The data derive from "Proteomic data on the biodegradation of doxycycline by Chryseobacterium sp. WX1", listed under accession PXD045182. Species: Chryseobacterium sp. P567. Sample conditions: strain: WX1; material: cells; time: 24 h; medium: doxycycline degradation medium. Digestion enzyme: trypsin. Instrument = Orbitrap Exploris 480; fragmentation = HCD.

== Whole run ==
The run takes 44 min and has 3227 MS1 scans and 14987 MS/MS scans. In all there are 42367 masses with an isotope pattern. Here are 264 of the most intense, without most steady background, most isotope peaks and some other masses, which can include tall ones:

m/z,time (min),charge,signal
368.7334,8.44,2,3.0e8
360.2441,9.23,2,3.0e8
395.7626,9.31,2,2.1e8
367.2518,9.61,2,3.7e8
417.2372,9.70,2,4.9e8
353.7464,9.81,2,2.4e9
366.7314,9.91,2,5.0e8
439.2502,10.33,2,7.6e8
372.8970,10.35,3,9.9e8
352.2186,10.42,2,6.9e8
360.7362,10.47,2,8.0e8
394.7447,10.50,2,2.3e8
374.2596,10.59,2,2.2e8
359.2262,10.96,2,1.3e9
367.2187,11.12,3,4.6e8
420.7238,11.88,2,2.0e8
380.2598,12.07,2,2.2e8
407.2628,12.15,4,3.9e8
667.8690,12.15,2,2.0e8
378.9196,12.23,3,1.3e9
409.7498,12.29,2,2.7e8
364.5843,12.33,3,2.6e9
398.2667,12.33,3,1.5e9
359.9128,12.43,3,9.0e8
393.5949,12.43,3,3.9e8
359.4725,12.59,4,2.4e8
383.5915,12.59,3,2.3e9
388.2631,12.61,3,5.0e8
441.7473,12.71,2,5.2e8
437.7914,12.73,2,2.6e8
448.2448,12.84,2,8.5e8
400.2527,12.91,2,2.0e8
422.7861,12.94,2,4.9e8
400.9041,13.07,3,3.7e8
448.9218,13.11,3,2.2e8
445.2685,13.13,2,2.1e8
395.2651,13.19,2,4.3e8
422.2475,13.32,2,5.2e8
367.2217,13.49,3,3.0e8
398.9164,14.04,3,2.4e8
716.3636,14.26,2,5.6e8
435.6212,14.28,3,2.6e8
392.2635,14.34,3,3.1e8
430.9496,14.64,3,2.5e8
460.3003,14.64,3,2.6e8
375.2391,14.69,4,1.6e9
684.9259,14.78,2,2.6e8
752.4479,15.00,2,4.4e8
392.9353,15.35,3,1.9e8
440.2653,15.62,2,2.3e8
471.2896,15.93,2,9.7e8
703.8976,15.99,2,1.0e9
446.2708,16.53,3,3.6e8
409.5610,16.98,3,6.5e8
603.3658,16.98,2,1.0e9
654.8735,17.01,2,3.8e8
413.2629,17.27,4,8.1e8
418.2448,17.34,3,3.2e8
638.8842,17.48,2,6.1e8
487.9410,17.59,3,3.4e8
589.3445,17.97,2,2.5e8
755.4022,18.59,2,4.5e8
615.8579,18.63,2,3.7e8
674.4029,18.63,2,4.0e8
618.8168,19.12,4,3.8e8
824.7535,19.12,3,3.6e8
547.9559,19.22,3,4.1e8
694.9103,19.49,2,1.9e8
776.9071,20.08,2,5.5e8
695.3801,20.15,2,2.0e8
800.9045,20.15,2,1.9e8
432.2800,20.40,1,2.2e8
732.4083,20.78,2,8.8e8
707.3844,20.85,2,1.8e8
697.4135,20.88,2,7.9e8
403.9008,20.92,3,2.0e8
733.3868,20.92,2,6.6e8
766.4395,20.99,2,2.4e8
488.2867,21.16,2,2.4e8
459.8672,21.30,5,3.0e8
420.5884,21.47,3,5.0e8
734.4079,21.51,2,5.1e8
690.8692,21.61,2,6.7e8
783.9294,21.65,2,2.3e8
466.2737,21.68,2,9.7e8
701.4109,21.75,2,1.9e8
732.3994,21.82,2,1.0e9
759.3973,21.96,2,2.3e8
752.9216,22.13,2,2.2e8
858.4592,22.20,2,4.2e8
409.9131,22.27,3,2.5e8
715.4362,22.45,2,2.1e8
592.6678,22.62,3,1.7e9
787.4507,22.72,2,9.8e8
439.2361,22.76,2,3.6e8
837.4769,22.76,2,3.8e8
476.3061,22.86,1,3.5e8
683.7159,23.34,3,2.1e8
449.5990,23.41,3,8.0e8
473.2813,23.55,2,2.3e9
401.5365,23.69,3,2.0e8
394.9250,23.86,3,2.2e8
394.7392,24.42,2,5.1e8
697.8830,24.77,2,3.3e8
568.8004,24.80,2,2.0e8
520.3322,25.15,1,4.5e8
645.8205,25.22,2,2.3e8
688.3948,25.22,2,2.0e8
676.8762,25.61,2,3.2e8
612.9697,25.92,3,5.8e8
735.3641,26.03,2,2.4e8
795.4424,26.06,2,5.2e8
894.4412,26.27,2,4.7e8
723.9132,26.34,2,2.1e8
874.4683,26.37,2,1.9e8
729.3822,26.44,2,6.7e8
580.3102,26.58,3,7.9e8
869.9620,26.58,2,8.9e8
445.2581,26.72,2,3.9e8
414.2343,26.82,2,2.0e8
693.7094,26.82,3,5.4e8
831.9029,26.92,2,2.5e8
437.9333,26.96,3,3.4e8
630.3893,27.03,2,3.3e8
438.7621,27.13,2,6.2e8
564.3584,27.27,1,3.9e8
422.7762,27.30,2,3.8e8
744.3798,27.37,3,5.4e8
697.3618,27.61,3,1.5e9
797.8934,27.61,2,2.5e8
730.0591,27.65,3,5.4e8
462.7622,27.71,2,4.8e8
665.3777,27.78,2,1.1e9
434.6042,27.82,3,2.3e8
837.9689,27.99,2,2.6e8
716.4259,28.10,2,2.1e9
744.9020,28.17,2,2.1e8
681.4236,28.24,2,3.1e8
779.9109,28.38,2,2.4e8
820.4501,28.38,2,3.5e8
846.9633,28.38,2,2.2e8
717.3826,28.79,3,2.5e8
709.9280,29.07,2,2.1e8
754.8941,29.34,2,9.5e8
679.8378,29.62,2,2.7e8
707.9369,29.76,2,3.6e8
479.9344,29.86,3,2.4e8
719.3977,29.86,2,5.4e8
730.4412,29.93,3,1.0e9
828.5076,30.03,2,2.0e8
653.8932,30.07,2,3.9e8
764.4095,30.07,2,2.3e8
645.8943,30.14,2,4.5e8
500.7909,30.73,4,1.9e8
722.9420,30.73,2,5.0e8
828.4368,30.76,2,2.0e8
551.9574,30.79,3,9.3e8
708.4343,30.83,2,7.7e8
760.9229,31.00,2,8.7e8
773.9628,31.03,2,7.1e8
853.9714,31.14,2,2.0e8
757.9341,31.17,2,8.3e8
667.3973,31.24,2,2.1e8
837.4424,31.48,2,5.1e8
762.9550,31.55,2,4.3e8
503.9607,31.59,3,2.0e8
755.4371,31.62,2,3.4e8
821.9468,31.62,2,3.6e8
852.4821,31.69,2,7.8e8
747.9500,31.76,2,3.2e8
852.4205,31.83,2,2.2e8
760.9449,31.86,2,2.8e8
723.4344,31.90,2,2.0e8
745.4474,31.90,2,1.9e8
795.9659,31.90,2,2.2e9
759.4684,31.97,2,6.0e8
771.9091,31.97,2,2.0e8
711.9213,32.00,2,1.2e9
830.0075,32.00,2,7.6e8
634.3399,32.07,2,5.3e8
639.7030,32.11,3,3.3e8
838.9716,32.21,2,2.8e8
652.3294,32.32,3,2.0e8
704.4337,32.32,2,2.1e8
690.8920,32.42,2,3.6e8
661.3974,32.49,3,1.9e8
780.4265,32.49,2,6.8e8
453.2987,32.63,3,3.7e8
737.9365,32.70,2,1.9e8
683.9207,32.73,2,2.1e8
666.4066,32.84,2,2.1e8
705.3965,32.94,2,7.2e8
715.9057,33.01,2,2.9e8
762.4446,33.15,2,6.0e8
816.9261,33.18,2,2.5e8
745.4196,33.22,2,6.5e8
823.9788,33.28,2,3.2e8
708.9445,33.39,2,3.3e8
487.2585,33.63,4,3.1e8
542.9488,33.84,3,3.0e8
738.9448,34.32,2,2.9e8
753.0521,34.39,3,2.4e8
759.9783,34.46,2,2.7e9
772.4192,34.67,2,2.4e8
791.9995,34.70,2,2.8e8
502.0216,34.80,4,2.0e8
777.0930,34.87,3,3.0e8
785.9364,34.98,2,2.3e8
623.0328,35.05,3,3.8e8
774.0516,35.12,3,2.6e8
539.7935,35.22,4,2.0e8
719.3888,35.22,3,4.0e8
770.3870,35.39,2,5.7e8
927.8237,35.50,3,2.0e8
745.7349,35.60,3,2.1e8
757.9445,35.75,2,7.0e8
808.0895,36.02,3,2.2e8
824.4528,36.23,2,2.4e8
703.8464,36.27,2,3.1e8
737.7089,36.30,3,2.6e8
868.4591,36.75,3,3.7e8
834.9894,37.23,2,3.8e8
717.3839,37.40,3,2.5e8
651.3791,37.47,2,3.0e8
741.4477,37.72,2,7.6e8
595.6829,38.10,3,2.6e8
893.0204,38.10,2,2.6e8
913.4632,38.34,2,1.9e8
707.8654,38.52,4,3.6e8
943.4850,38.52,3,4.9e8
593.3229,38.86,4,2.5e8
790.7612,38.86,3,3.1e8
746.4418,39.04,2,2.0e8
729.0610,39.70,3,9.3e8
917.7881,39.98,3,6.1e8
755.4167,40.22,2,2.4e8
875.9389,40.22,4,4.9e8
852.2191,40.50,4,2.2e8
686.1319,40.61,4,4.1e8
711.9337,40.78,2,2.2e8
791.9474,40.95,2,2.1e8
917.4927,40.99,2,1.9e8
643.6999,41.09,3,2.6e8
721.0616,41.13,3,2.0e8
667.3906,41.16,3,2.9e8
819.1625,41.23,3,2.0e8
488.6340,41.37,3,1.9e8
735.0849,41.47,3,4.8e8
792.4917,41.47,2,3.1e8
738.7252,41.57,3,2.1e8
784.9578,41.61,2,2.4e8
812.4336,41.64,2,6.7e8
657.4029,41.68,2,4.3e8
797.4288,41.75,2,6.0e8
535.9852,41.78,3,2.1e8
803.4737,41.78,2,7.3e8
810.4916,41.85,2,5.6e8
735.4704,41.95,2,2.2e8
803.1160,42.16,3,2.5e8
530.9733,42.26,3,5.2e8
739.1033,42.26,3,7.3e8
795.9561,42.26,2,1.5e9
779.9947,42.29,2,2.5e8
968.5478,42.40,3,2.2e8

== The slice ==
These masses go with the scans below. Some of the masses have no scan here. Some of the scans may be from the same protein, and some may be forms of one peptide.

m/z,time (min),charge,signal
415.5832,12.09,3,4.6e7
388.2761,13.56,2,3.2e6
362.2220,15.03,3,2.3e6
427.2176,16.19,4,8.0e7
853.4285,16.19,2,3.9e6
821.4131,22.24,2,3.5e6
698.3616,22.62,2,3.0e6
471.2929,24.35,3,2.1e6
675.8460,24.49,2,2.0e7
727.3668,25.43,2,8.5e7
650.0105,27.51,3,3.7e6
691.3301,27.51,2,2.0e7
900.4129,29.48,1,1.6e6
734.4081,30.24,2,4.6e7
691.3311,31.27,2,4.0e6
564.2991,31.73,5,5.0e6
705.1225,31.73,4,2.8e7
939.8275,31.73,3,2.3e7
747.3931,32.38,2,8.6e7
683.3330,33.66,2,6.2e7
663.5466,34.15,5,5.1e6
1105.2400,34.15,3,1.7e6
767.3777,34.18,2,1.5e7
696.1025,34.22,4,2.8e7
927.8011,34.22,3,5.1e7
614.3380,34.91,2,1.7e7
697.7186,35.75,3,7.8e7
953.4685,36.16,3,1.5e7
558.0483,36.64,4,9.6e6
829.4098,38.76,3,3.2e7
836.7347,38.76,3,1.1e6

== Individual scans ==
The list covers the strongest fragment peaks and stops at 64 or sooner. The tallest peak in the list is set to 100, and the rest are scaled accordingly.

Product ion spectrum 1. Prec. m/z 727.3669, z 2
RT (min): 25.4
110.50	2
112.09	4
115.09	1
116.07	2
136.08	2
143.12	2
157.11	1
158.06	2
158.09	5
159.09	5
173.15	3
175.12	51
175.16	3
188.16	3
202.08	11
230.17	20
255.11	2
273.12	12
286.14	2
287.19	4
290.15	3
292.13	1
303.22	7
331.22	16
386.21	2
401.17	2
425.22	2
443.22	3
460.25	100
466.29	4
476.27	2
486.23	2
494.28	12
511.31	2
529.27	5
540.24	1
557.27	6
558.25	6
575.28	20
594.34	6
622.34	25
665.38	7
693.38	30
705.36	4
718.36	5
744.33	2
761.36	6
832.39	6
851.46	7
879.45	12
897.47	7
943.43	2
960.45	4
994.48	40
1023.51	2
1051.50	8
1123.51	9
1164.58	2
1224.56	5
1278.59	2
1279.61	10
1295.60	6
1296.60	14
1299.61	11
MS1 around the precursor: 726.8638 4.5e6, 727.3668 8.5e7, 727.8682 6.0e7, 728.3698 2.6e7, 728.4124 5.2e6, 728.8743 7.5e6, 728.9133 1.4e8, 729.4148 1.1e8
Ion assignments:
ion	m/z
y1+	175.12
y2+	290.15
y4+	460.25
y5+	575.28
y6+	761.36
y7+	832.39
y8+	960.45
y9+	1123.51
b1+	331.22
b2+	494.28
b3+	622.34
b4+	693.38
b5+	879.45
b6+	994.48
b7+	1051.50
b8+	1164.58
b9+	1279.61
y1-H2O+	157.11
y1-NH3+	158.09
y2-NH3+	273.12
y3-NH3+	386.21
y4-NH3+	443.22
y5-H2O+	557.27
y5-NH3+	558.25
y6-NH3+	744.33
y8-NH3+	943.43
b2-H2O+	476.27
a1+	303.22
a2+	466.29
a3+	594.34
a4+	665.38
a5+	851.46
a7+	1023.51
parent-H2O++	718.36
internal-N(+0.98)GI	286.14
internal-YQ	292.13
internal-N(+0.98)GID	401.17
immonium R-NH3	112.09
immonium Y	136.08
immonium W	159.09
tag ion	230.17
Peptide: (+229.16)-TYQAWN(+0.98)GIDR 99%

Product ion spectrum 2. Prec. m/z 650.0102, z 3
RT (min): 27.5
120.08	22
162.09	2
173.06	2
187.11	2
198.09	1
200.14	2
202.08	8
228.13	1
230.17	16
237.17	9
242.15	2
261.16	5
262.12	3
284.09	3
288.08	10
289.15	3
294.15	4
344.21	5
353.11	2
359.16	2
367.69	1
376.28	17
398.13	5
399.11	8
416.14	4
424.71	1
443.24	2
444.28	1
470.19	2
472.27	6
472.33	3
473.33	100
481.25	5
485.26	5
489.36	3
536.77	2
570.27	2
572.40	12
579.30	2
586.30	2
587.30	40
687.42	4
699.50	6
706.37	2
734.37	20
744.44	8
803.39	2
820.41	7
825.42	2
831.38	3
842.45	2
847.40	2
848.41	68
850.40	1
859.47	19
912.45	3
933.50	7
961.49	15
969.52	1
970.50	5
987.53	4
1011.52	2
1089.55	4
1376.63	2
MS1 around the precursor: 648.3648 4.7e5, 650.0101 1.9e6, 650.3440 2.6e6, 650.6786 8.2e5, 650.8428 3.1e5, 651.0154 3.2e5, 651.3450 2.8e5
Ion assignments:
ion	m/z
y1+	376.28
y2+	473.33
y2++	237.17
y3+	572.40
y4+	687.42
y5+	744.44
y6+	859.47
y7+	987.53
b1+	344.21
b2+	472.27
b3+	587.30
b4+	734.37
b5+	848.41
b6+	961.49
b7+	1089.55
b10+	1376.63
y6-NH3+	842.45
y7-H2O+	969.52
y7-NH3+	970.50
y7-H2O++	485.26
b3-NH3+	570.27
b5-NH3+	831.38
a2+	444.28
a4+	706.37
a5+	820.41
a6+	933.50
internal-N(+0.98)G	173.06
internal-NI-CO	200.14
internal-NI	228.13
internal-IQ	242.15
internal-FN	262.12
internal-N(+0.98)GD	288.08
internal-QN(+0.98)GD	416.14
immonium F	120.08
tag ion	230.17
Peptide: (+229.16)-NQDFNIQN(+0.98)GDVPK(+229.16) 99%

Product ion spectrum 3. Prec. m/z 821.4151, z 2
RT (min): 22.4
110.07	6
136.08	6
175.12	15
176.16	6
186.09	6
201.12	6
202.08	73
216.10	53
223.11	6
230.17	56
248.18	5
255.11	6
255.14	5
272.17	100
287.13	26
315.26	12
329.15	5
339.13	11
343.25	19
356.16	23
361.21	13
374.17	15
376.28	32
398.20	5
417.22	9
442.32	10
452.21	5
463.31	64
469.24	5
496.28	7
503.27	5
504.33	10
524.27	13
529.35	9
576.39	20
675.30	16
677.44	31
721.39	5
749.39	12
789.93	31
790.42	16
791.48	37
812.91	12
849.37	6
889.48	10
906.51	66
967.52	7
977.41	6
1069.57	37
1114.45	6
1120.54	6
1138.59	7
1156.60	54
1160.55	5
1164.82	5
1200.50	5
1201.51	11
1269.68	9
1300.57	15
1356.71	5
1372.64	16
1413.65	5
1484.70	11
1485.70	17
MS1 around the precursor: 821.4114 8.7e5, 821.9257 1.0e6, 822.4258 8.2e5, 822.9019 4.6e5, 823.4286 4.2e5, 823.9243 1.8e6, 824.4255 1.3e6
Ion assignments:
ion	m/z
y1+	175.12
y4+	417.22
y6+	675.30
y10+	1200.50
b1+	343.25
b2+	442.32
b3+	529.35
b6+	967.52
a1+	315.26
immonium H	110.07
tag ion	230.17
Peptide: (+229.16)-LVSHWDEEGQGR 90%

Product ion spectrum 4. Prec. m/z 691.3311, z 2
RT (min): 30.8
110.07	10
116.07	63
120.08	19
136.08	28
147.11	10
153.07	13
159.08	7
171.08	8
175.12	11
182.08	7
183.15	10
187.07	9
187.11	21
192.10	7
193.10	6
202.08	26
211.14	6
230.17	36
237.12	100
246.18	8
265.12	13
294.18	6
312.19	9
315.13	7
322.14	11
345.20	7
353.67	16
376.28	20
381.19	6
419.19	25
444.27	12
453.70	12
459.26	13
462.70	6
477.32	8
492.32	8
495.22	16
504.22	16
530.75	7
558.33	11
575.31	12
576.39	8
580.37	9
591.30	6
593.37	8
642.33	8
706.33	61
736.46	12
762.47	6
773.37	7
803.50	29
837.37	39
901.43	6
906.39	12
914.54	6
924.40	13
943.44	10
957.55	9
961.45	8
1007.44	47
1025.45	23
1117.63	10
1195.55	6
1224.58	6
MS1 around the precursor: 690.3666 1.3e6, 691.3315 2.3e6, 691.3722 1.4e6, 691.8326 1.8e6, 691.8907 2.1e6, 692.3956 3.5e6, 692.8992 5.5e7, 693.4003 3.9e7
Ion assignments:
ion	m/z
y1+	116.07
y2+	187.11
b1+	345.20
b2+	444.27
b3+	591.30
b4+	706.33
b5+	837.37
b6+	924.40
b7+	1025.45
b9+	1195.55
b4-CH4SO+	642.33
b5-CH4SO+	773.37
b6-H2O+	906.39
b7-CH4SO+	961.45
b7-H2O+	1007.44
tag ion	230.17
Peptide: (+229.16)-DVM(+15.99)DMSTVAAP 99%

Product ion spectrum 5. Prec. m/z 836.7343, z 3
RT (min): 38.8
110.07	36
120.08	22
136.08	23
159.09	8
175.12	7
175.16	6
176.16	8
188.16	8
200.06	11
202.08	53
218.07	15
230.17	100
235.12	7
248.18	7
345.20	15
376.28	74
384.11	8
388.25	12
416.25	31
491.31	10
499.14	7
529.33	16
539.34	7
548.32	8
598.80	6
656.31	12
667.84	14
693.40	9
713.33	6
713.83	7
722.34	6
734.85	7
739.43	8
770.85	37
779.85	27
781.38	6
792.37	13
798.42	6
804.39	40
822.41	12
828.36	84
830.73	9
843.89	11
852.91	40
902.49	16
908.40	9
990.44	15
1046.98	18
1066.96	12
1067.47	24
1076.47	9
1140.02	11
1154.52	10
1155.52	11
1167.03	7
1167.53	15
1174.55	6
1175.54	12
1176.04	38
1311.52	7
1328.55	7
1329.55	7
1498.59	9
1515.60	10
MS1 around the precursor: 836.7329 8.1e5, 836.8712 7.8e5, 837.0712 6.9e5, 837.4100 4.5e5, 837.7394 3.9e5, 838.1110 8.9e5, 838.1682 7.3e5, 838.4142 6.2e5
Ion assignments: nothing assigned
Peptide: unidentified

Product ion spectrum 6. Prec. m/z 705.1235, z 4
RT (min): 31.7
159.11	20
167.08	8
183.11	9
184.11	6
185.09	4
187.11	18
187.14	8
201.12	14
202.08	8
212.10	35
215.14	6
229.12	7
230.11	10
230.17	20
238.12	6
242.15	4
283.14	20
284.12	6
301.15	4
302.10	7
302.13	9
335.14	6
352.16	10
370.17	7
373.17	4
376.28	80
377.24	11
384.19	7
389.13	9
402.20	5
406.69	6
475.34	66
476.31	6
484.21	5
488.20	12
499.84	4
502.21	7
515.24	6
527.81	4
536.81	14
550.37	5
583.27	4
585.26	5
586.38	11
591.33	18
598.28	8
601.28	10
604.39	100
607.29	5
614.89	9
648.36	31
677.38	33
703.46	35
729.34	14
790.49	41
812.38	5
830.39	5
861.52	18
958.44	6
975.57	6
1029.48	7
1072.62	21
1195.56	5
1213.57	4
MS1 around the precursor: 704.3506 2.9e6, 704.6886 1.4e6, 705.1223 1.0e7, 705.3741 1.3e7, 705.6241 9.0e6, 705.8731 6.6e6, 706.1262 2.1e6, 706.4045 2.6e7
Ion assignments:
ion	m/z
y1+	376.28
y2+	475.34
y3+	604.39
y4+	703.46
y5+	790.49
y6+	861.52
y7+	975.57
y8+	1072.62
y8++	536.81
b2+	187.11
b3+	302.13
b4+	373.17
b5+	488.20
b6+	601.28
b7+	729.34
b8+	830.39
b9+	958.44
b10+	1029.48
y3-H2O+	586.38
y8-H2O++	527.81
b3-H2O+	284.12
b6-H2O+	583.27
b8-H2O+	812.38
b12-H2O+	1213.57
a2+	159.11
internal-VT-H2O	183.11
internal-NP-CO	184.11
internal-TI-CO	187.14
internal-VT	201.12
internal-NP	212.10
internal-TI	215.14
internal-DL	229.12
internal-QT	230.11
internal-LQ	242.15
internal-PNA	283.14
internal-TQA	301.15
internal-DAD	302.10
internal-PNAS	370.17
internal-SDAD	389.13
internal-TQAT	402.20
tag ion	230.17
Peptide: VSDADLQTQATTIVTSNPNASVEVK(+229.16) 99%

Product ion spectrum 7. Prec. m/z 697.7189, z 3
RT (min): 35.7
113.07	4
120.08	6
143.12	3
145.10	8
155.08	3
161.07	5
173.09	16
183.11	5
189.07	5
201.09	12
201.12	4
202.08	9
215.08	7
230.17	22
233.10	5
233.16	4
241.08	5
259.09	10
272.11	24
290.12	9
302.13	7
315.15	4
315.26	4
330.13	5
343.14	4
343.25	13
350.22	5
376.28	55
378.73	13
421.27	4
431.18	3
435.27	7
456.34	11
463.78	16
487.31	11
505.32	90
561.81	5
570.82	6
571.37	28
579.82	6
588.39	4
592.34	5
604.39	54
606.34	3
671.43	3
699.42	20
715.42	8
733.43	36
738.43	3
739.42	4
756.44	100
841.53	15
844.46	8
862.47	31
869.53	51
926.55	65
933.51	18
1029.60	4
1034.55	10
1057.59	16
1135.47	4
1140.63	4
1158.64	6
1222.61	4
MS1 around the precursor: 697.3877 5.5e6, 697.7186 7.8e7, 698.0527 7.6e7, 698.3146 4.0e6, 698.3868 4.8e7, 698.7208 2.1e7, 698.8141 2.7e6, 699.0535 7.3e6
Ion assignments: nothing assigned
Peptide: no peptide assigned

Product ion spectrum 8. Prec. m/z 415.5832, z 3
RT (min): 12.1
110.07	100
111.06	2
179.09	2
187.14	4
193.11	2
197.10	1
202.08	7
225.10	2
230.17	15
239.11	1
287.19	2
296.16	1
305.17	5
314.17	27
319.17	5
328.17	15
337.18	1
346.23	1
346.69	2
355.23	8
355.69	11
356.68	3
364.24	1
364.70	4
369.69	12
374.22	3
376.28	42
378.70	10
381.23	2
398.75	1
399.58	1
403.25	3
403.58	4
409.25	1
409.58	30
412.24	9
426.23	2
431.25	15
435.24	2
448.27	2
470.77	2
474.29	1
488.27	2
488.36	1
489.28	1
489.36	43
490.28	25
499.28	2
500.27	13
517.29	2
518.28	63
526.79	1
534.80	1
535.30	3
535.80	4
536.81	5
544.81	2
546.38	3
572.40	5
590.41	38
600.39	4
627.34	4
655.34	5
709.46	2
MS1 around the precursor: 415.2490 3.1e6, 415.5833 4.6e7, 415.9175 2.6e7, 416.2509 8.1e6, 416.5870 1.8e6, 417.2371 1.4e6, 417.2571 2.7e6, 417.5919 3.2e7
Ion assignments:
ion	m/z
y1+	376.28
y2+	489.36
y3+	590.41
y4++	364.24
b1+	287.19
b2+	374.22
b3+	431.25
b4+	518.28
b5+	655.34
b5++	328.17
b6++	378.70
b7++	435.24
y3-H2O+	572.40
y4-H2O+	709.46
y4-H2O++	355.23
y5-H2O++	398.75
y7-H2O++	470.77
b4-H2O+	500.27
b5-H2O++	319.17
b6-H2O++	369.69
b7-H2O++	426.23
a2+	346.23
a3+	403.25
a4+	490.28
a5+	627.34
parent-H2O+++	409.58
internal-SH-CO	197.10
internal-SH	225.10
internal-HT	239.11
immonium H	110.07
tag ion	230.17
Peptide: (+229.16)-GSGSHTLK(+229.16) 99%

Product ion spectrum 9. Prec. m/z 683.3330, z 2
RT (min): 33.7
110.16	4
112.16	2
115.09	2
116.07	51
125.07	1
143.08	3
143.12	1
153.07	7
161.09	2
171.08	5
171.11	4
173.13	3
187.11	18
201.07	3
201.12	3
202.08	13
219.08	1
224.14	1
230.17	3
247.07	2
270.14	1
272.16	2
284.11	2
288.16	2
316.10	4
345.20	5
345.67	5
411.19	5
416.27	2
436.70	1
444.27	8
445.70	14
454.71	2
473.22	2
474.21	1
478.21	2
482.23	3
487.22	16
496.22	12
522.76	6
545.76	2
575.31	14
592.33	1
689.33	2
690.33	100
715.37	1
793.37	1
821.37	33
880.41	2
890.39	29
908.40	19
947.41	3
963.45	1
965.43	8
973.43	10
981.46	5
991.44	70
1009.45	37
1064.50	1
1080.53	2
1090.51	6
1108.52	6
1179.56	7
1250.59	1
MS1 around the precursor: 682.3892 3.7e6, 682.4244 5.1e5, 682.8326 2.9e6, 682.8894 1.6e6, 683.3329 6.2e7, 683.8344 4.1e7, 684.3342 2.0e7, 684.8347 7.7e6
Compared with scan 4, the neutral mass is about 16.00 Da lighter. The peaks in common include that scan's b1+, b2+, y1+ and y2+. Shifted by that mass: that scan's b3+ to 575.31, b4+ to 690.33, b5+ to 821.37, b6+ to 908.40, b7+ to 1009.45.
Ion assignments:
ion	m/z
y1+	116.07
y2+	187.11
b1+	345.20
b2+	444.27
b3+	575.31
b4+	690.33
b5+	821.37
b6+	908.40
b7+	1009.45
b8+	1108.52
b9+	1179.56
b10+	1250.59
b6-H2O+	890.39
b7-H2O+	991.44
b8-H2O+	1090.51
a2+	416.27
a5+	793.37
a6+	880.41
a7+	981.46
a8+	1080.53
internal-AA-CO	115.09
internal-AA	143.08
internal-VA-CO	143.12
internal-VA	171.11
internal-TV-CO	173.13
internal-MS-H2O	201.07
internal-TV	201.12
internal-MS	219.08
internal-MD	247.07
internal-STV-H2O	270.14
internal-TVA	272.16
internal-STV	288.16
tag ion	230.17
Peptide: (+229.16)-DVMDMSTVAAP 99%

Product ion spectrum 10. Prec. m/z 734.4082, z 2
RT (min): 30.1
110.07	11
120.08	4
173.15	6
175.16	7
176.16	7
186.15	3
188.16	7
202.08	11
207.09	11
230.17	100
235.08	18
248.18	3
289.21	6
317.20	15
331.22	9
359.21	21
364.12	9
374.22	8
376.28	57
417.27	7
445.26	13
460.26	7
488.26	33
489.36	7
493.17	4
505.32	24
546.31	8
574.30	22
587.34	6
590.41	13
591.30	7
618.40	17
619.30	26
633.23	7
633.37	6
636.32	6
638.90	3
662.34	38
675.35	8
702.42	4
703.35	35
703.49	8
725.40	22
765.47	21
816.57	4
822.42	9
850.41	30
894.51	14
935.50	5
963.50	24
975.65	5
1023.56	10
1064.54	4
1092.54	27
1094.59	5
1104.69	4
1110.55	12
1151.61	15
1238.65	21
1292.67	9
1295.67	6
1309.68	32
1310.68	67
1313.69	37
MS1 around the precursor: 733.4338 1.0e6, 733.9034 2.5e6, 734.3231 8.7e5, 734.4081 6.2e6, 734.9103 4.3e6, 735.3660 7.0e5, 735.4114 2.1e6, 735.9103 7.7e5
Ion assignments:
ion	m/z
y1+	376.28
y2+	505.32
y3+	618.40
y4+	765.47
y5+	894.51
y6+	1023.56
y7+	1094.59
y8+	1151.61
b1+	317.20
b2+	374.22
b3+	445.26
b4+	574.30
b5+	703.35
b6+	850.41
b7+	963.50
b8+	1092.54
a1+	289.21
a3+	417.27
a4+	546.31
a5+	675.35
a6+	822.42
a7+	935.50
a8+	1064.54
parent-H2O++	725.40
immonium F	120.08
tag ion	230.17
Peptide: (+229.16)-SGAEEFLEK(+229.16) 99%

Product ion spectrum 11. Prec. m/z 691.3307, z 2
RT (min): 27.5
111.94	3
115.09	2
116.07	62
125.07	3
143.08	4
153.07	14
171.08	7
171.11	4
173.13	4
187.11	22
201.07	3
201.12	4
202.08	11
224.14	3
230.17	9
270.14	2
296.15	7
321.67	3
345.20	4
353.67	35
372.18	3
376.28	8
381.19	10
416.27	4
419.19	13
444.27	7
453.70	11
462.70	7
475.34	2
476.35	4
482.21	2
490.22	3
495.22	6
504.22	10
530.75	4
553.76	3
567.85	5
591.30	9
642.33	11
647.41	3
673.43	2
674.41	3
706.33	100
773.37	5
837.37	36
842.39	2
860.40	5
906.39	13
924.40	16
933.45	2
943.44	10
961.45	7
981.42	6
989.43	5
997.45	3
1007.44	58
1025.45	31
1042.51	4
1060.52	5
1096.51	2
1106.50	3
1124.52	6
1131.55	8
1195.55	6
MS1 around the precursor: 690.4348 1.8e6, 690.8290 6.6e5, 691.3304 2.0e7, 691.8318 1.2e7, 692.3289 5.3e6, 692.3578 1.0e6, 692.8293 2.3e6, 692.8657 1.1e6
The same precursor as scan 4, but 3 min earlier. Recurring here: that scan's b3+, b4+, b5+, b6+, b7+, b9+, y1+ and y2+.
Ion assignments:
ion	m/z
y1+	116.07
y2+	187.11
b1+	345.20
b2+	444.27
b3+	591.30
b4+	706.33
b5+	837.37
b6+	924.40
b7+	1025.45
b8+	1124.52
b9+	1195.55
b4-CH4SO+	642.33
b5-CH4SO+	773.37
b6-CH4SO+	860.40
b6-H2O+	906.39
b7-CH4SO+	961.45
b7-H2O+	1007.44
b8-CH4SO+	1060.52
b8-H2O+	1106.50
b9-CH4SO+	1131.55
a2+	416.27
a7+	997.45
a8+	1096.51
internal-AA-CO	115.09
internal-AA	143.08
internal-VA	171.11
internal-TV-CO	173.13
internal-TV	201.12
tag ion	230.17
Peptide: (+229.16)-DVM(+15.99)DMSTVAAP 99%

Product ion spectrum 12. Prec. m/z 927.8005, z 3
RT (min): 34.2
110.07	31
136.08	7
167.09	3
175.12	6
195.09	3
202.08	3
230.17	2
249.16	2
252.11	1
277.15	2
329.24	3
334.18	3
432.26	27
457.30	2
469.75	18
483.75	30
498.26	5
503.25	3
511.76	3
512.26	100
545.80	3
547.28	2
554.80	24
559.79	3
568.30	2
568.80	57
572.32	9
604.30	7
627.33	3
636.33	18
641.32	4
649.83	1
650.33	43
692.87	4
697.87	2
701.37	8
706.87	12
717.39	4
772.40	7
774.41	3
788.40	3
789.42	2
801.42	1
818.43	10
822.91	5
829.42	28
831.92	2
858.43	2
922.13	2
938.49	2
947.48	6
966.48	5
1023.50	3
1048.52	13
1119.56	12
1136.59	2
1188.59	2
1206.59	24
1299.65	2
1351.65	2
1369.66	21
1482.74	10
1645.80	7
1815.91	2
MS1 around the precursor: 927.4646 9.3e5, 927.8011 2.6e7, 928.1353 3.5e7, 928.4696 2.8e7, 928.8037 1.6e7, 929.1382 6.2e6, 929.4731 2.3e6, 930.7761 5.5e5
Ion assignments:
ion	m/z
y1+	175.12
y4+	432.26
y5+	547.28
y6+	604.30
y7+	717.39
y8+	818.43
y9+	947.48
y10+	1048.52
y11+	1119.56
y12+	1206.59
y13+	1369.66
y14+	1482.74
y15+	1645.80
y17+	1815.91
b1+	329.24
b2+	457.30
b3+	572.32
b4+	701.37
b5+	772.40
b6+	829.42
b7+	966.48
b7++	483.75
b8+	1023.50
b8++	512.26
b9+	1136.59
b9++	568.80
b10+	1299.65
b10++	650.33
b11++	706.87
b12++	788.40
b13++	831.92
y12-H2O+	1188.59
y13-H2O+	1351.65
b8-H2O++	503.25
b9-H2O++	559.79
b10-H2O++	641.32
b11-H2O++	697.87
b13-H2O++	822.91
b14-H2O++	858.43
a6+	801.42
a7+	938.49
parent-NH3+++	922.13
internal-GH-CO	167.09
internal-GH	195.09
internal-LY-CO	249.16
internal-GHG	252.11
internal-LY	277.15
internal-GLY	334.18
immonium H	110.07
immonium Y	136.08
tag ion	230.17
Peptide: (+229.16)-VQDEAGHGLYLYSATETLGDGSIR 99%

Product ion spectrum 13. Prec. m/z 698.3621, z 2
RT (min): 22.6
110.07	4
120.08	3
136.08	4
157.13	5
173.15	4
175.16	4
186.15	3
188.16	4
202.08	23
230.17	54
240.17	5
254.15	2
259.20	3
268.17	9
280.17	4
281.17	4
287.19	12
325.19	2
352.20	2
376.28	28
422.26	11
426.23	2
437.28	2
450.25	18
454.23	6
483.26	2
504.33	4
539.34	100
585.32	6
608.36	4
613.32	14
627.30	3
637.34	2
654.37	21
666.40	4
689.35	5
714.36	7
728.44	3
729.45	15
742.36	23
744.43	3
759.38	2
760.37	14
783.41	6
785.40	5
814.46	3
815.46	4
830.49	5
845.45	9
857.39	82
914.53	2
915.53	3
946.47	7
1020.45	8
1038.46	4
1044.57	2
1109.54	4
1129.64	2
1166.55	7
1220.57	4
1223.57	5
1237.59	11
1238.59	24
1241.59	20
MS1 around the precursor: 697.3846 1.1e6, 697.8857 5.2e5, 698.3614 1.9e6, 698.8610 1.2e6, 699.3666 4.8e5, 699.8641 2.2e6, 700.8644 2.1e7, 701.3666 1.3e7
Ion assignments:
ion	m/z
y1+	376.28
y2+	539.34
y3+	654.37
y4+	783.41
y5+	946.47
y6+	1109.54
b1+	287.19
b2+	450.25
b3+	613.32
b4+	742.36
b5+	857.39
b6+	1020.45
y3-NH3+	637.34
a1+	259.20
a2+	422.26
a3+	585.32
a4+	714.36
parent-H2O++	689.35
immonium Y	136.08
tag ion	230.17
Peptide: (+229.16)-GYYEN(+0.98)YK(+229.16) 99%

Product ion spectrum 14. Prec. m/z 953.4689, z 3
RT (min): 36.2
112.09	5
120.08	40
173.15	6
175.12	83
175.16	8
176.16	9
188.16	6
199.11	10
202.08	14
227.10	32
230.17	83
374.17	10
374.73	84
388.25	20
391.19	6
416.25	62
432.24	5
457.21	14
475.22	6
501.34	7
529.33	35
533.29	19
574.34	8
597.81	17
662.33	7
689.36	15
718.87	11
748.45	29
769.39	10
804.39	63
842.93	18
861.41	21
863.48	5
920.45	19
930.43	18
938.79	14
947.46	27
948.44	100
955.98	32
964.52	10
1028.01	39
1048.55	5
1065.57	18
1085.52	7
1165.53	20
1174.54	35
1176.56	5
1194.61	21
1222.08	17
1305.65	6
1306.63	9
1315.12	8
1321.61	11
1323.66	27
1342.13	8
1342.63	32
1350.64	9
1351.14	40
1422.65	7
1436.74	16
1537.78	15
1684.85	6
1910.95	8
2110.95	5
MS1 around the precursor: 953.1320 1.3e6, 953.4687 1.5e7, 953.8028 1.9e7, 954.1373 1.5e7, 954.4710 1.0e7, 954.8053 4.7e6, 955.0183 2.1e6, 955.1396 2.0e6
Ion assignments:
ion	m/z
y1+	175.12
y3+	391.19
y4+	748.45
y4++	374.73
y5+	863.48
y5++	432.24
y6+	964.52
y7+	1065.57
y7++	533.29
y8+	1194.61
y8++	597.81
y9+	1323.66
y9++	662.33
y10+	1436.74
y10++	718.87
y11+	1537.78
y11++	769.39
y12+	1684.85
y12++	842.93
y14+	1910.95
y14++	955.98
y16++	1028.01
y17++	1085.52
y18++	1165.53
y19++	1222.08
b1+	416.25
b2+	529.33
b3+	689.36
b4+	804.39
b5+	861.41
b6+	948.44
b8+	1174.54
b9+	1321.61
b10+	1422.65
b16+	2110.95
b19++	1342.63
y3-NH3+	374.17
y7-NH3+	1048.55
y9-H2O+	1305.65
y9-NH3+	1306.63
b6-H2O+	930.43
a1+	388.25
a2+	501.34
a6+	920.45
parent-H2O+++	947.46
internal-PE-CO	199.11
internal-PE	227.10
internal-PEFT	475.22
internal-TDK(+229.16)	574.34
immonium R-NH3	112.09
immonium F	120.08
tag ion	230.17
Peptide: (+229.16)-WIC(+57.02)DGSPEFTLEETTDK(+229.16)TDR 99%

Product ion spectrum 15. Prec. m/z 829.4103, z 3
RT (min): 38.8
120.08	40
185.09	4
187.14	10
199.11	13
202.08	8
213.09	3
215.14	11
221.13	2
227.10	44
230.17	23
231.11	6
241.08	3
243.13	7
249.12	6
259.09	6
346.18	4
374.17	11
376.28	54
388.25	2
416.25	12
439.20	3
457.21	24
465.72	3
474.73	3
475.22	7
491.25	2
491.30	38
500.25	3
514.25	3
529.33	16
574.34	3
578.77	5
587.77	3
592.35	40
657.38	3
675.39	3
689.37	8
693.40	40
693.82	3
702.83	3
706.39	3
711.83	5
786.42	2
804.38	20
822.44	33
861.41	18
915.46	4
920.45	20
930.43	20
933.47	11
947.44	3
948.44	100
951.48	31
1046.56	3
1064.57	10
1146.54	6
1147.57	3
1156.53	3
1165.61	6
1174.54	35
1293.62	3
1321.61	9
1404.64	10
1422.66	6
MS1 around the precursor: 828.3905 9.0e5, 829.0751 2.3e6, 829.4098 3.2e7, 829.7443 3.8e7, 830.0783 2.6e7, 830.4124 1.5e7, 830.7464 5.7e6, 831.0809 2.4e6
Relative to scan 14, this peptide measures about 372.18 Da lighter. Recurring here: that scan's b2+, b3+, b4+, b5+, b6+, b8+, b9+ and b10+. Shifted by that mass: scan 14's y4+ to 376.28 (y1+ here), y5+ to 491.30 (y2+ here), y6+ to 592.35 (y3+ here), y7+ to 693.40 (y4+ here), y8+ to 822.44 (y5+ here).
Ion assignments:
ion	m/z
y1+	376.28
y2+	491.30
y3+	592.35
y4+	693.40
y5+	822.44
y6+	951.48
y7+	1064.57
y8+	1165.61
b1+	416.25
b2+	529.33
b3+	689.37
b4+	804.38
b5+	861.41
b6+	948.44
b8+	1174.54
b9+	1321.61
b10+	1422.66
y3-H2O+	574.34
y4-H2O+	675.39
y6-H2O+	933.47
y7-H2O+	1046.56
b6-H2O+	930.43
b8-H2O+	1156.53
b10-H2O+	1404.64
a1+	388.25
a6+	920.45
a8+	1146.54
a9+	1293.62
internal-SP	185.09
internal-TL-CO	187.14
internal-PE-CO	199.11
internal-TL	215.14
internal-FT-CO	221.13
internal-PE	227.10
internal-FT-H2O	231.11
internal-EE-H2O	241.08
internal-LE	243.13
internal-FT	249.12
internal-EE	259.09
internal-PEF	374.17
internal-PEFT	475.22
internal-EFTL	491.25
immonium F	120.08
tag ion	230.17
Peptide: (+229.16)-WIC(+57.02)DGSPEFTLEETTDK(+229.16) 99%

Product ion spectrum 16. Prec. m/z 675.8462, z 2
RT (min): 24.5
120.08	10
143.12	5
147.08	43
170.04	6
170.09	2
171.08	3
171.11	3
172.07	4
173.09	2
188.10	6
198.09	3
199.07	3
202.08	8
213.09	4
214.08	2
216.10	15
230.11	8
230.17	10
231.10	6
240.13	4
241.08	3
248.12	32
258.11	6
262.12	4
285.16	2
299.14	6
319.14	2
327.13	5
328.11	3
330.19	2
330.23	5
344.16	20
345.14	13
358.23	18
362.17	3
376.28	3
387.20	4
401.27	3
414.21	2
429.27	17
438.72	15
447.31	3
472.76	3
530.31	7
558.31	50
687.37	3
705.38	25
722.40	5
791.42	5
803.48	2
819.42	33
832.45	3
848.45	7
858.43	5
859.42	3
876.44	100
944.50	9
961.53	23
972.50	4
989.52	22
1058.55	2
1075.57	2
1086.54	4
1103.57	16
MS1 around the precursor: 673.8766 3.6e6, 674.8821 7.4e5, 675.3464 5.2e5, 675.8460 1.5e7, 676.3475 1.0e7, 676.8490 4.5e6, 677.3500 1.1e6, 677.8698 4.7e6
Ion assignments:
ion	m/z
y1+	147.08
y2+	248.12
y3+	362.17
b1+	358.23
b2+	429.27
b3+	558.31
b4+	705.38
b5+	819.42
b6+	876.44
b7+	989.52
b8+	1103.57
y2-H2O+	230.11
y2-NH3+	231.10
y3-H2O+	344.16
y3-NH3+	345.14
b4-H2O+	687.37
b6-H2O+	858.43
b6-NH3+	859.42
b7-NH3+	972.50
b8-NH3+	1086.54
a1+	330.23
a2+	401.27
a3+	530.31
a5+	791.42
a6+	848.45
a7+	961.53
a8+	1075.57
internal-GI-CO	143.12
internal-GI	171.11
internal-NG	172.07
internal-NT-CO	188.10
internal-NT-H2O	198.09
internal-NT	216.10
internal-FN	262.12
internal-NGI	285.16
internal-FNG	319.14
immonium F	120.08
tag ion	230.17
Peptide: (+229.16)-QAEFNGINTQ 99%

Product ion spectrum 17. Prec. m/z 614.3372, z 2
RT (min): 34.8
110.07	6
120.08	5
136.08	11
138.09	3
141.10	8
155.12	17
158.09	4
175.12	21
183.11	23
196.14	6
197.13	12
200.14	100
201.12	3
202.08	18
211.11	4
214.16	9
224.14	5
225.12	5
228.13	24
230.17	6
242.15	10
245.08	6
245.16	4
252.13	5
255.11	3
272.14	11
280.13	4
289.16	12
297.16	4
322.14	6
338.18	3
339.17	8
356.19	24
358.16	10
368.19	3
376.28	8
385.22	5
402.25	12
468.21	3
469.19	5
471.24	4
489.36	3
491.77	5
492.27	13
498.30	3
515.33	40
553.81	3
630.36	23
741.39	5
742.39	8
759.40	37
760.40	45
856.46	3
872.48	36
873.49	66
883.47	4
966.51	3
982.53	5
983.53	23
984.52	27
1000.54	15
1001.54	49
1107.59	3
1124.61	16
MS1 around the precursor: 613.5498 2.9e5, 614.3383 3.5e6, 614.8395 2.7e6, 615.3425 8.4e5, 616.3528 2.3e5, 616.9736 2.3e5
Ion assignments:
ion	m/z
y1+	175.12
y2+	289.16
y3+	402.25
y4+	515.33
y5+	630.36
y6+	759.40
y7+	872.48
y8+	1000.54
b2+	228.13
b3+	356.19
y1-NH3+	158.09
y2-NH3+	272.14
y3-NH3+	385.22
y4-NH3+	498.30
y6-H2O+	741.39
y8-H2O+	982.53
y8-H2O++	491.77
b2-NH3+	211.11
b3-H2O+	338.18
b3-NH3+	339.17
a2+	200.14
internal-LQ-CO	214.16
internal-LQ	242.15
internal-ED	245.08
internal-IED	358.16
internal-IEDL	471.24
Peptide: NLQIEDLLNR 99%

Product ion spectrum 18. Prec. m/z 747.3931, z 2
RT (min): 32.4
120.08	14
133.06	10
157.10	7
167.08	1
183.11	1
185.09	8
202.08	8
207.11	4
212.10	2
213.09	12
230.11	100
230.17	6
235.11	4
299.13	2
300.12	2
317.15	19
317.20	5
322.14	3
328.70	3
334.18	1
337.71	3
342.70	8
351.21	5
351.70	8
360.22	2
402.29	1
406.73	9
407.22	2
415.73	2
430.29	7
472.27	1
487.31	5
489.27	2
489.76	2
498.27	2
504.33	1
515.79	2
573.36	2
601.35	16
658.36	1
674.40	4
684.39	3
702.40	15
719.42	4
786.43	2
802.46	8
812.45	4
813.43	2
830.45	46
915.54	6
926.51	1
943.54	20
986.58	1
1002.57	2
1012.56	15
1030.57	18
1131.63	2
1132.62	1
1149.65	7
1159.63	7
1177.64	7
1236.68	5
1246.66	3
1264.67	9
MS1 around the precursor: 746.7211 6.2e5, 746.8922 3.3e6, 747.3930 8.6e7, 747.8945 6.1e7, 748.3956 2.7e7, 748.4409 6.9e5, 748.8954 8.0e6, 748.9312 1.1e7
Ion assignments:
ion	m/z
y1+	133.06
y2+	230.11
y3+	317.15
b1+	317.20
b2+	430.29
b3+	487.31
b4+	601.35
b5+	702.40
b6+	830.45
b7+	943.54
b8+	1030.57
b9+	1177.64
b10+	1264.67
y2-H2O+	212.10
y2-NH3+	213.09
y3-H2O+	299.13
y3-NH3+	300.12
b5-H2O+	684.39
b6-H2O+	812.45
b6-NH3+	813.43
b7-NH3+	926.51
b8-H2O+	1012.56
b9-H2O+	1159.63
b10-H2O+	1246.66
a2+	402.29
a4+	573.36
a5+	674.40
a6+	802.46
a7+	915.54
a8+	1002.57
a9+	1149.65
a10+	1236.68
internal-SP-CO	157.10
internal-SP-H2O	167.08
internal-SP	185.09
internal-SF-CO	207.11
internal-SF	235.11
internal-SFS	322.14
immonium F	120.08
tag ion	230.17
Peptide: (+229.16)-SLGNTQISFSPN 99%

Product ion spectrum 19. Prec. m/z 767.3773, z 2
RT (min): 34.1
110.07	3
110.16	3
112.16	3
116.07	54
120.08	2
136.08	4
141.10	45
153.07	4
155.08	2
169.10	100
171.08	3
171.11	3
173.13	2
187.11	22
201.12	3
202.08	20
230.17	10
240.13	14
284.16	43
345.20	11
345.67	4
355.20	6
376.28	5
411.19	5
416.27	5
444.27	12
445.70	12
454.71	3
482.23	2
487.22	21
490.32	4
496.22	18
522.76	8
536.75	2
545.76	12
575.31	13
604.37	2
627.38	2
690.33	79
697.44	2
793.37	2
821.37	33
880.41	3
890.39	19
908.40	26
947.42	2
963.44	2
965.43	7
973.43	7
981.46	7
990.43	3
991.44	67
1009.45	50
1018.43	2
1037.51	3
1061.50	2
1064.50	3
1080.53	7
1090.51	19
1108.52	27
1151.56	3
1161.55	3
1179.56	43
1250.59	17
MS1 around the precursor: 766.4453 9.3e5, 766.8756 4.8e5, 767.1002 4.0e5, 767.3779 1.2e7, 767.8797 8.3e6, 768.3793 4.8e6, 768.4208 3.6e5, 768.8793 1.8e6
Compared with scan 9, the neutral mass is about 168.09 Da heavier. Shared peaks include scan 9's b5+, b6+, b7+, b8+, b9+, b10+, y1+ and y2+.
Ion assignments:
ion	m/z
y1+	116.07
y2+	187.11
y3+	284.16
y4+	355.20
b1+	345.20
b2+	444.27
b3+	575.31
b4+	690.33
b5+	821.37
b6+	908.40
b7+	1009.45
b8+	1108.52
b9+	1179.56
b10+	1250.59
y2-H2O+	169.10
b6-H2O+	890.39
b7-H2O+	991.44
b9-H2O+	1161.55
a2+	416.27
a5+	793.37
a6+	880.41
a7+	981.46
a8+	1080.53
a9+	1151.56
internal-VA	171.11
internal-TV-CO	173.13
internal-TV	201.12
internal-AAP	240.13
tag ion	230.17
Peptide: (+229.16)-DVMDMSTVAAPAP 99%

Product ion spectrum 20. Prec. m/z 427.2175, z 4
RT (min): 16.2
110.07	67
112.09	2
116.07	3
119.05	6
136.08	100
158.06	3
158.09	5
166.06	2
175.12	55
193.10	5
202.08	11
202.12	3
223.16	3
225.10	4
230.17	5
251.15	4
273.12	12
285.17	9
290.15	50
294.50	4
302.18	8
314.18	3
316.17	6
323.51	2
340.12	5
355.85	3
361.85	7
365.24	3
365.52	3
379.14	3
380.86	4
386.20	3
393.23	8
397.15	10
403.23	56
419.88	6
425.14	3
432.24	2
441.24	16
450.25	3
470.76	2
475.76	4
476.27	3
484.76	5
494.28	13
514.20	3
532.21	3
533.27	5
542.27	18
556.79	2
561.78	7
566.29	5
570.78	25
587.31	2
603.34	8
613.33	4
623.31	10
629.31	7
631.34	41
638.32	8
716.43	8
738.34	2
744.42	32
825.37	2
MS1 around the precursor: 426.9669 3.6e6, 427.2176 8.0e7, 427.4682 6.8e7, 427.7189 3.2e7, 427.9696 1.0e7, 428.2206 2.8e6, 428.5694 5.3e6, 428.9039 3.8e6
Ion assignments:
ion	m/z
y1+	175.12
y2+	290.15
y3+	403.23
y3++	202.12
y4+	566.29
y5+	623.31
y6+	738.34
y7+	825.37
b1+	393.23
b2+	494.28
b3+	631.34
b3++	316.17
b4+	744.42
b5++	441.24
b5+++	294.50
b6++	484.76
b6+++	323.51
b7++	542.27
b7+++	361.85
b8++	570.78
b8+++	380.86
y1-NH3+	158.09
y2-NH3+	273.12
y3-NH3+	386.20
b2-H2O+	476.27
b3-H2O+	613.33
b5-H2O++	432.24
b6-H2O++	475.76
b7-H2O++	533.27
b8-H2O++	561.78
a1+	365.24
a3+	603.34
a4+	716.43
internal-HI-CO	223.16
internal-HS	225.10
internal-HI	251.15
internal-HSD	340.12
internal-HSDG	397.15
immonium H	110.07
immonium R-NH3	112.09
immonium Y	136.08
tag ion	230.17
Peptide: (+229.16)-YTHIHSDGYIDR 99%

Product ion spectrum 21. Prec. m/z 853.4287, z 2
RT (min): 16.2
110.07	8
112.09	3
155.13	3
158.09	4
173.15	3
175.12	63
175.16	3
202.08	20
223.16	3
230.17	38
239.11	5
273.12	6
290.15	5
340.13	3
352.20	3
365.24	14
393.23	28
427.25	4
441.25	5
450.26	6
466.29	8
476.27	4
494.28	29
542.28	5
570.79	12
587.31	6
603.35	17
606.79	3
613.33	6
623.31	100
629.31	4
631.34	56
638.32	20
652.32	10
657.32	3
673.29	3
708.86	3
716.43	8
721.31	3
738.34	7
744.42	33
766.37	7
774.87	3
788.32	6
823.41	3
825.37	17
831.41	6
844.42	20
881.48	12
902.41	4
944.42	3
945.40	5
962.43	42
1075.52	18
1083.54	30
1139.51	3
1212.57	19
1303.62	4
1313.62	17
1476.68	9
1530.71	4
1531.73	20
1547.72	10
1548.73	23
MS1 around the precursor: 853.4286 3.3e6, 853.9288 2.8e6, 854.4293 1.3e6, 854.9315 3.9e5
The same neutral mass as scan 20, in a different charge state and at about the same time. Recurring here: scan 20's b4+, b7++, b8++, y1+, y2+, y5+, y6+ and y7+.
Ion assignments:
ion	m/z
y1+	175.12
y2+	290.15
y5+	623.31
y6+	738.34
y7+	825.37
y8+	962.43
y9+	1075.52
y10+	1212.57
y10++	606.79
y11+	1313.62
y11++	657.32
b1+	393.23
b2+	494.28
b3+	631.34
b4+	744.42
b5+	881.48
b7+	1083.54
b7++	542.28
b8++	570.79
b9+	1303.62
b9++	652.32
b10++	708.86
b11+	1531.73
b11++	766.37
y1-NH3+	158.09
y2-NH3+	273.12
y6-NH3+	721.31
y8-H2O+	944.42
y8-NH3+	945.40
b2-H2O+	476.27
b3-H2O+	613.33
a1+	365.24
a2+	466.29
a3+	603.35
a4+	716.43
parent-H2O++	844.42
internal-TH	239.11
internal-HSD	340.13
internal-THI	352.20
immonium H	110.07
immonium R-NH3	112.09
tag ion	230.17
Peptide: (+229.16)-YTHIHSDGYIDR 99%

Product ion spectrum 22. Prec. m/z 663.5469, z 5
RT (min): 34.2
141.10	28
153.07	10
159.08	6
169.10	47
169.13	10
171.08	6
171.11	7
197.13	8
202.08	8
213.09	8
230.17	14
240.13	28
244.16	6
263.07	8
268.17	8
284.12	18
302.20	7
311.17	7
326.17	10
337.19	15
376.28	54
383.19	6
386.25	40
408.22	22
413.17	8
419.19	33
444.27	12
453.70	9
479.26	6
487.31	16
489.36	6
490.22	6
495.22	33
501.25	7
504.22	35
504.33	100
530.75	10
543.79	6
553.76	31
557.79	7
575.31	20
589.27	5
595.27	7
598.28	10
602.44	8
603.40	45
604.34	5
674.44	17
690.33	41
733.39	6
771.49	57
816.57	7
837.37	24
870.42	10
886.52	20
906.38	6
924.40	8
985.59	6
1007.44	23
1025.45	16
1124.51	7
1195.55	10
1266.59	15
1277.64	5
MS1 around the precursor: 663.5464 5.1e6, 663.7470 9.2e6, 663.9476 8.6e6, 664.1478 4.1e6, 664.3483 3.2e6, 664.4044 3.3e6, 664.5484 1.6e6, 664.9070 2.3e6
Relative to scan 4, this peptide measures about 1932.05 Da heavier. Recurring here: that scan's b2+, b5+, b6+, b7+ and b9+.
Ion assignments:
ion	m/z
y1+	376.28
y2+	504.33
y3+	603.40
y3++	302.20
y4+	674.44
y5+	771.49
y5++	386.25
y6+	886.52
y7+	985.59
b2+	444.27
b3+	575.31
b4+	690.33
b5+	837.37
b6+	924.40
b7+	1025.45
b8+	1124.51
b9+	1195.55
b10+	1266.59
y2-NH3+	487.31
y2-NH3++	244.16
b6-H2O+	906.38
b7-H2O+	1007.44
internal-AP-CO	141.10
internal-AS	159.08
internal-AP	169.10
internal-PV-CO	169.13
internal-VA	171.11
internal-PV	197.13
internal-DP	213.09
internal-AAP	240.13
internal-DM(+15.99)	263.07
internal-APV	268.17
internal-DPA	284.12
internal-AAPA	311.17
internal-PVE	326.17
internal-APAP	337.19
internal-AVDP	383.19
internal-PAPAA	408.22
tag ion	230.17
Peptide: (+229.16)-DVMDM(+15.99)STVAAPAPAAPVETASAVDPAVQK(+229.16) 99%

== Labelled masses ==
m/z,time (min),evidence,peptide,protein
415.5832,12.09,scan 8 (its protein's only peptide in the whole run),(+229.16)-GSGSHTLK(+229.16),M23 family metallopeptidase (A0A411DNU4) (rests on one peptide)
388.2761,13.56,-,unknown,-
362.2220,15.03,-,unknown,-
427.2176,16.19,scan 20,(+229.16)-YTHIHSDGYIDR,TonB-dependent receptor (A0A411DNY0)
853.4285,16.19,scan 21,(+229.16)-YTHIHSDGYIDR,TonB-dependent receptor (A0A411DNY0)
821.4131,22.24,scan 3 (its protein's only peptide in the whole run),(+229.16)-LVSHWDEEGQGR,Glucosidase (A0A411DNE7) (rests on one peptide)
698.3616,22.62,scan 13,(+229.16)-GYYEN(+0.98)YK(+229.16),TonB-dependent receptor (A0A411DNY0)
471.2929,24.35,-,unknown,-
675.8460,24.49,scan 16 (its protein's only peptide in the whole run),(+229.16)-QAEFNGINTQ,Uncharacterized protein (A0A411DRA5) (rests on one peptide)
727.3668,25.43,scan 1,(+229.16)-TYQAWN(+0.98)GIDR,TonB-dependent receptor (A0A411DNY0)
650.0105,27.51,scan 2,(+229.16)-NQDFNIQN(+0.98)GDVPK(+229.16),TonB-dependent receptor (A0A411DNY0)
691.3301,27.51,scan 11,(+229.16)-DVM(+15.99)DMSTVAAP,BON domain-containing protein (A0A411DJK4)
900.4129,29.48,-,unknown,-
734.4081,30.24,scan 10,(+229.16)-SGAEEFLEK(+229.16),htpG
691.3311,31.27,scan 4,(+229.16)-DVM(+15.99)DMSTVAAP,BON domain-containing protein (A0A411DJK4)
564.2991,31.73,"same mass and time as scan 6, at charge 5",VSDADLQTQATTIVTSNPNASVEVK(+229.16),BON domain-containing protein (A0A411DJK4)
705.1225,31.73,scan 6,VSDADLQTQATTIVTSNPNASVEVK(+229.16),BON domain-containing protein (A0A411DJK4)
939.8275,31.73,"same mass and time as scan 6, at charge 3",VSDADLQTQATTIVTSNPNASVEVK(+229.16),BON domain-containing protein (A0A411DJK4)
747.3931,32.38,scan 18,(+229.16)-SLGNTQISFSPN,TonB-dependent receptor (A0A411DNY0)
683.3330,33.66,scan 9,(+229.16)-DVMDMSTVAAP,BON domain-containing protein (A0A411DJK4)
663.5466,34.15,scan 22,(+229.16)-DVMDM(+15.99)STVAAPAPAAPVETASAVDPAVQK(+229.16),BON domain-containing protein (A0A411DJK4)
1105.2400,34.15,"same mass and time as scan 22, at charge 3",(+229.16)-DVMDM(+15.99)STVAAPAPAAPVETASAVDPAVQK(+229.16),BON domain-containing protein (A0A411DJK4)
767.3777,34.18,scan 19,(+229.16)-DVMDMSTVAAPAP,BON domain-containing protein (A0A411DJK4)
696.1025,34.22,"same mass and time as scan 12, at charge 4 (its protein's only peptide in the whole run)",(+229.16)-VQDEAGHGLYLYSATETLGDGSIR,"1,2-phenylacetyl-CoA epoxidase subunit A (A0A411DSI6) (rests on one peptide)"
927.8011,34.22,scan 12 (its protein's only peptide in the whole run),(+229.16)-VQDEAGHGLYLYSATETLGDGSIR,"1,2-phenylacetyl-CoA epoxidase subunit A (A0A411DSI6) (rests on one peptide)"
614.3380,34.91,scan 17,NLQIEDLLNR,Polysaccharide biosynthesis protein (A0A411DJQ9)
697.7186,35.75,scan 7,unknown,-
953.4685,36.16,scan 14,(+229.16)-WIC(+57.02)DGSPEFTLEETTDK(+229.16)TDR,htpG
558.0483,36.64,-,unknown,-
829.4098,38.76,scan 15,(+229.16)-WIC(+57.02)DGSPEFTLEETTDK(+229.16),htpG
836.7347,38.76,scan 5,unknown,-

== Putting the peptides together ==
- Scans 1, 2, 13, 18, 20 and 21: 5 peptides of TonB-dependent receptor (EU348_13120, A0A411DNY0, Chryseobacterium indologenes). These scans cover residues 195-206, 238-247, 311-317 and 577-601 of its 705 residues.
- Scans 4, 6, 9, 11, 19 and 22: 4 peptides of BON domain-containing protein (EU348_04810, A0A411DJK4, Chryseobacterium indologenes). These scans cover residues 25-49 and 80-108 of its 162 residues.
- Scans 10, 14 and 15: 3 peptides of Chaperone protein HtpG (htpG, A0A411DU22, Chryseobacterium indologenes). These scans cover residues 96-104 and 147-166 of its 630 residues.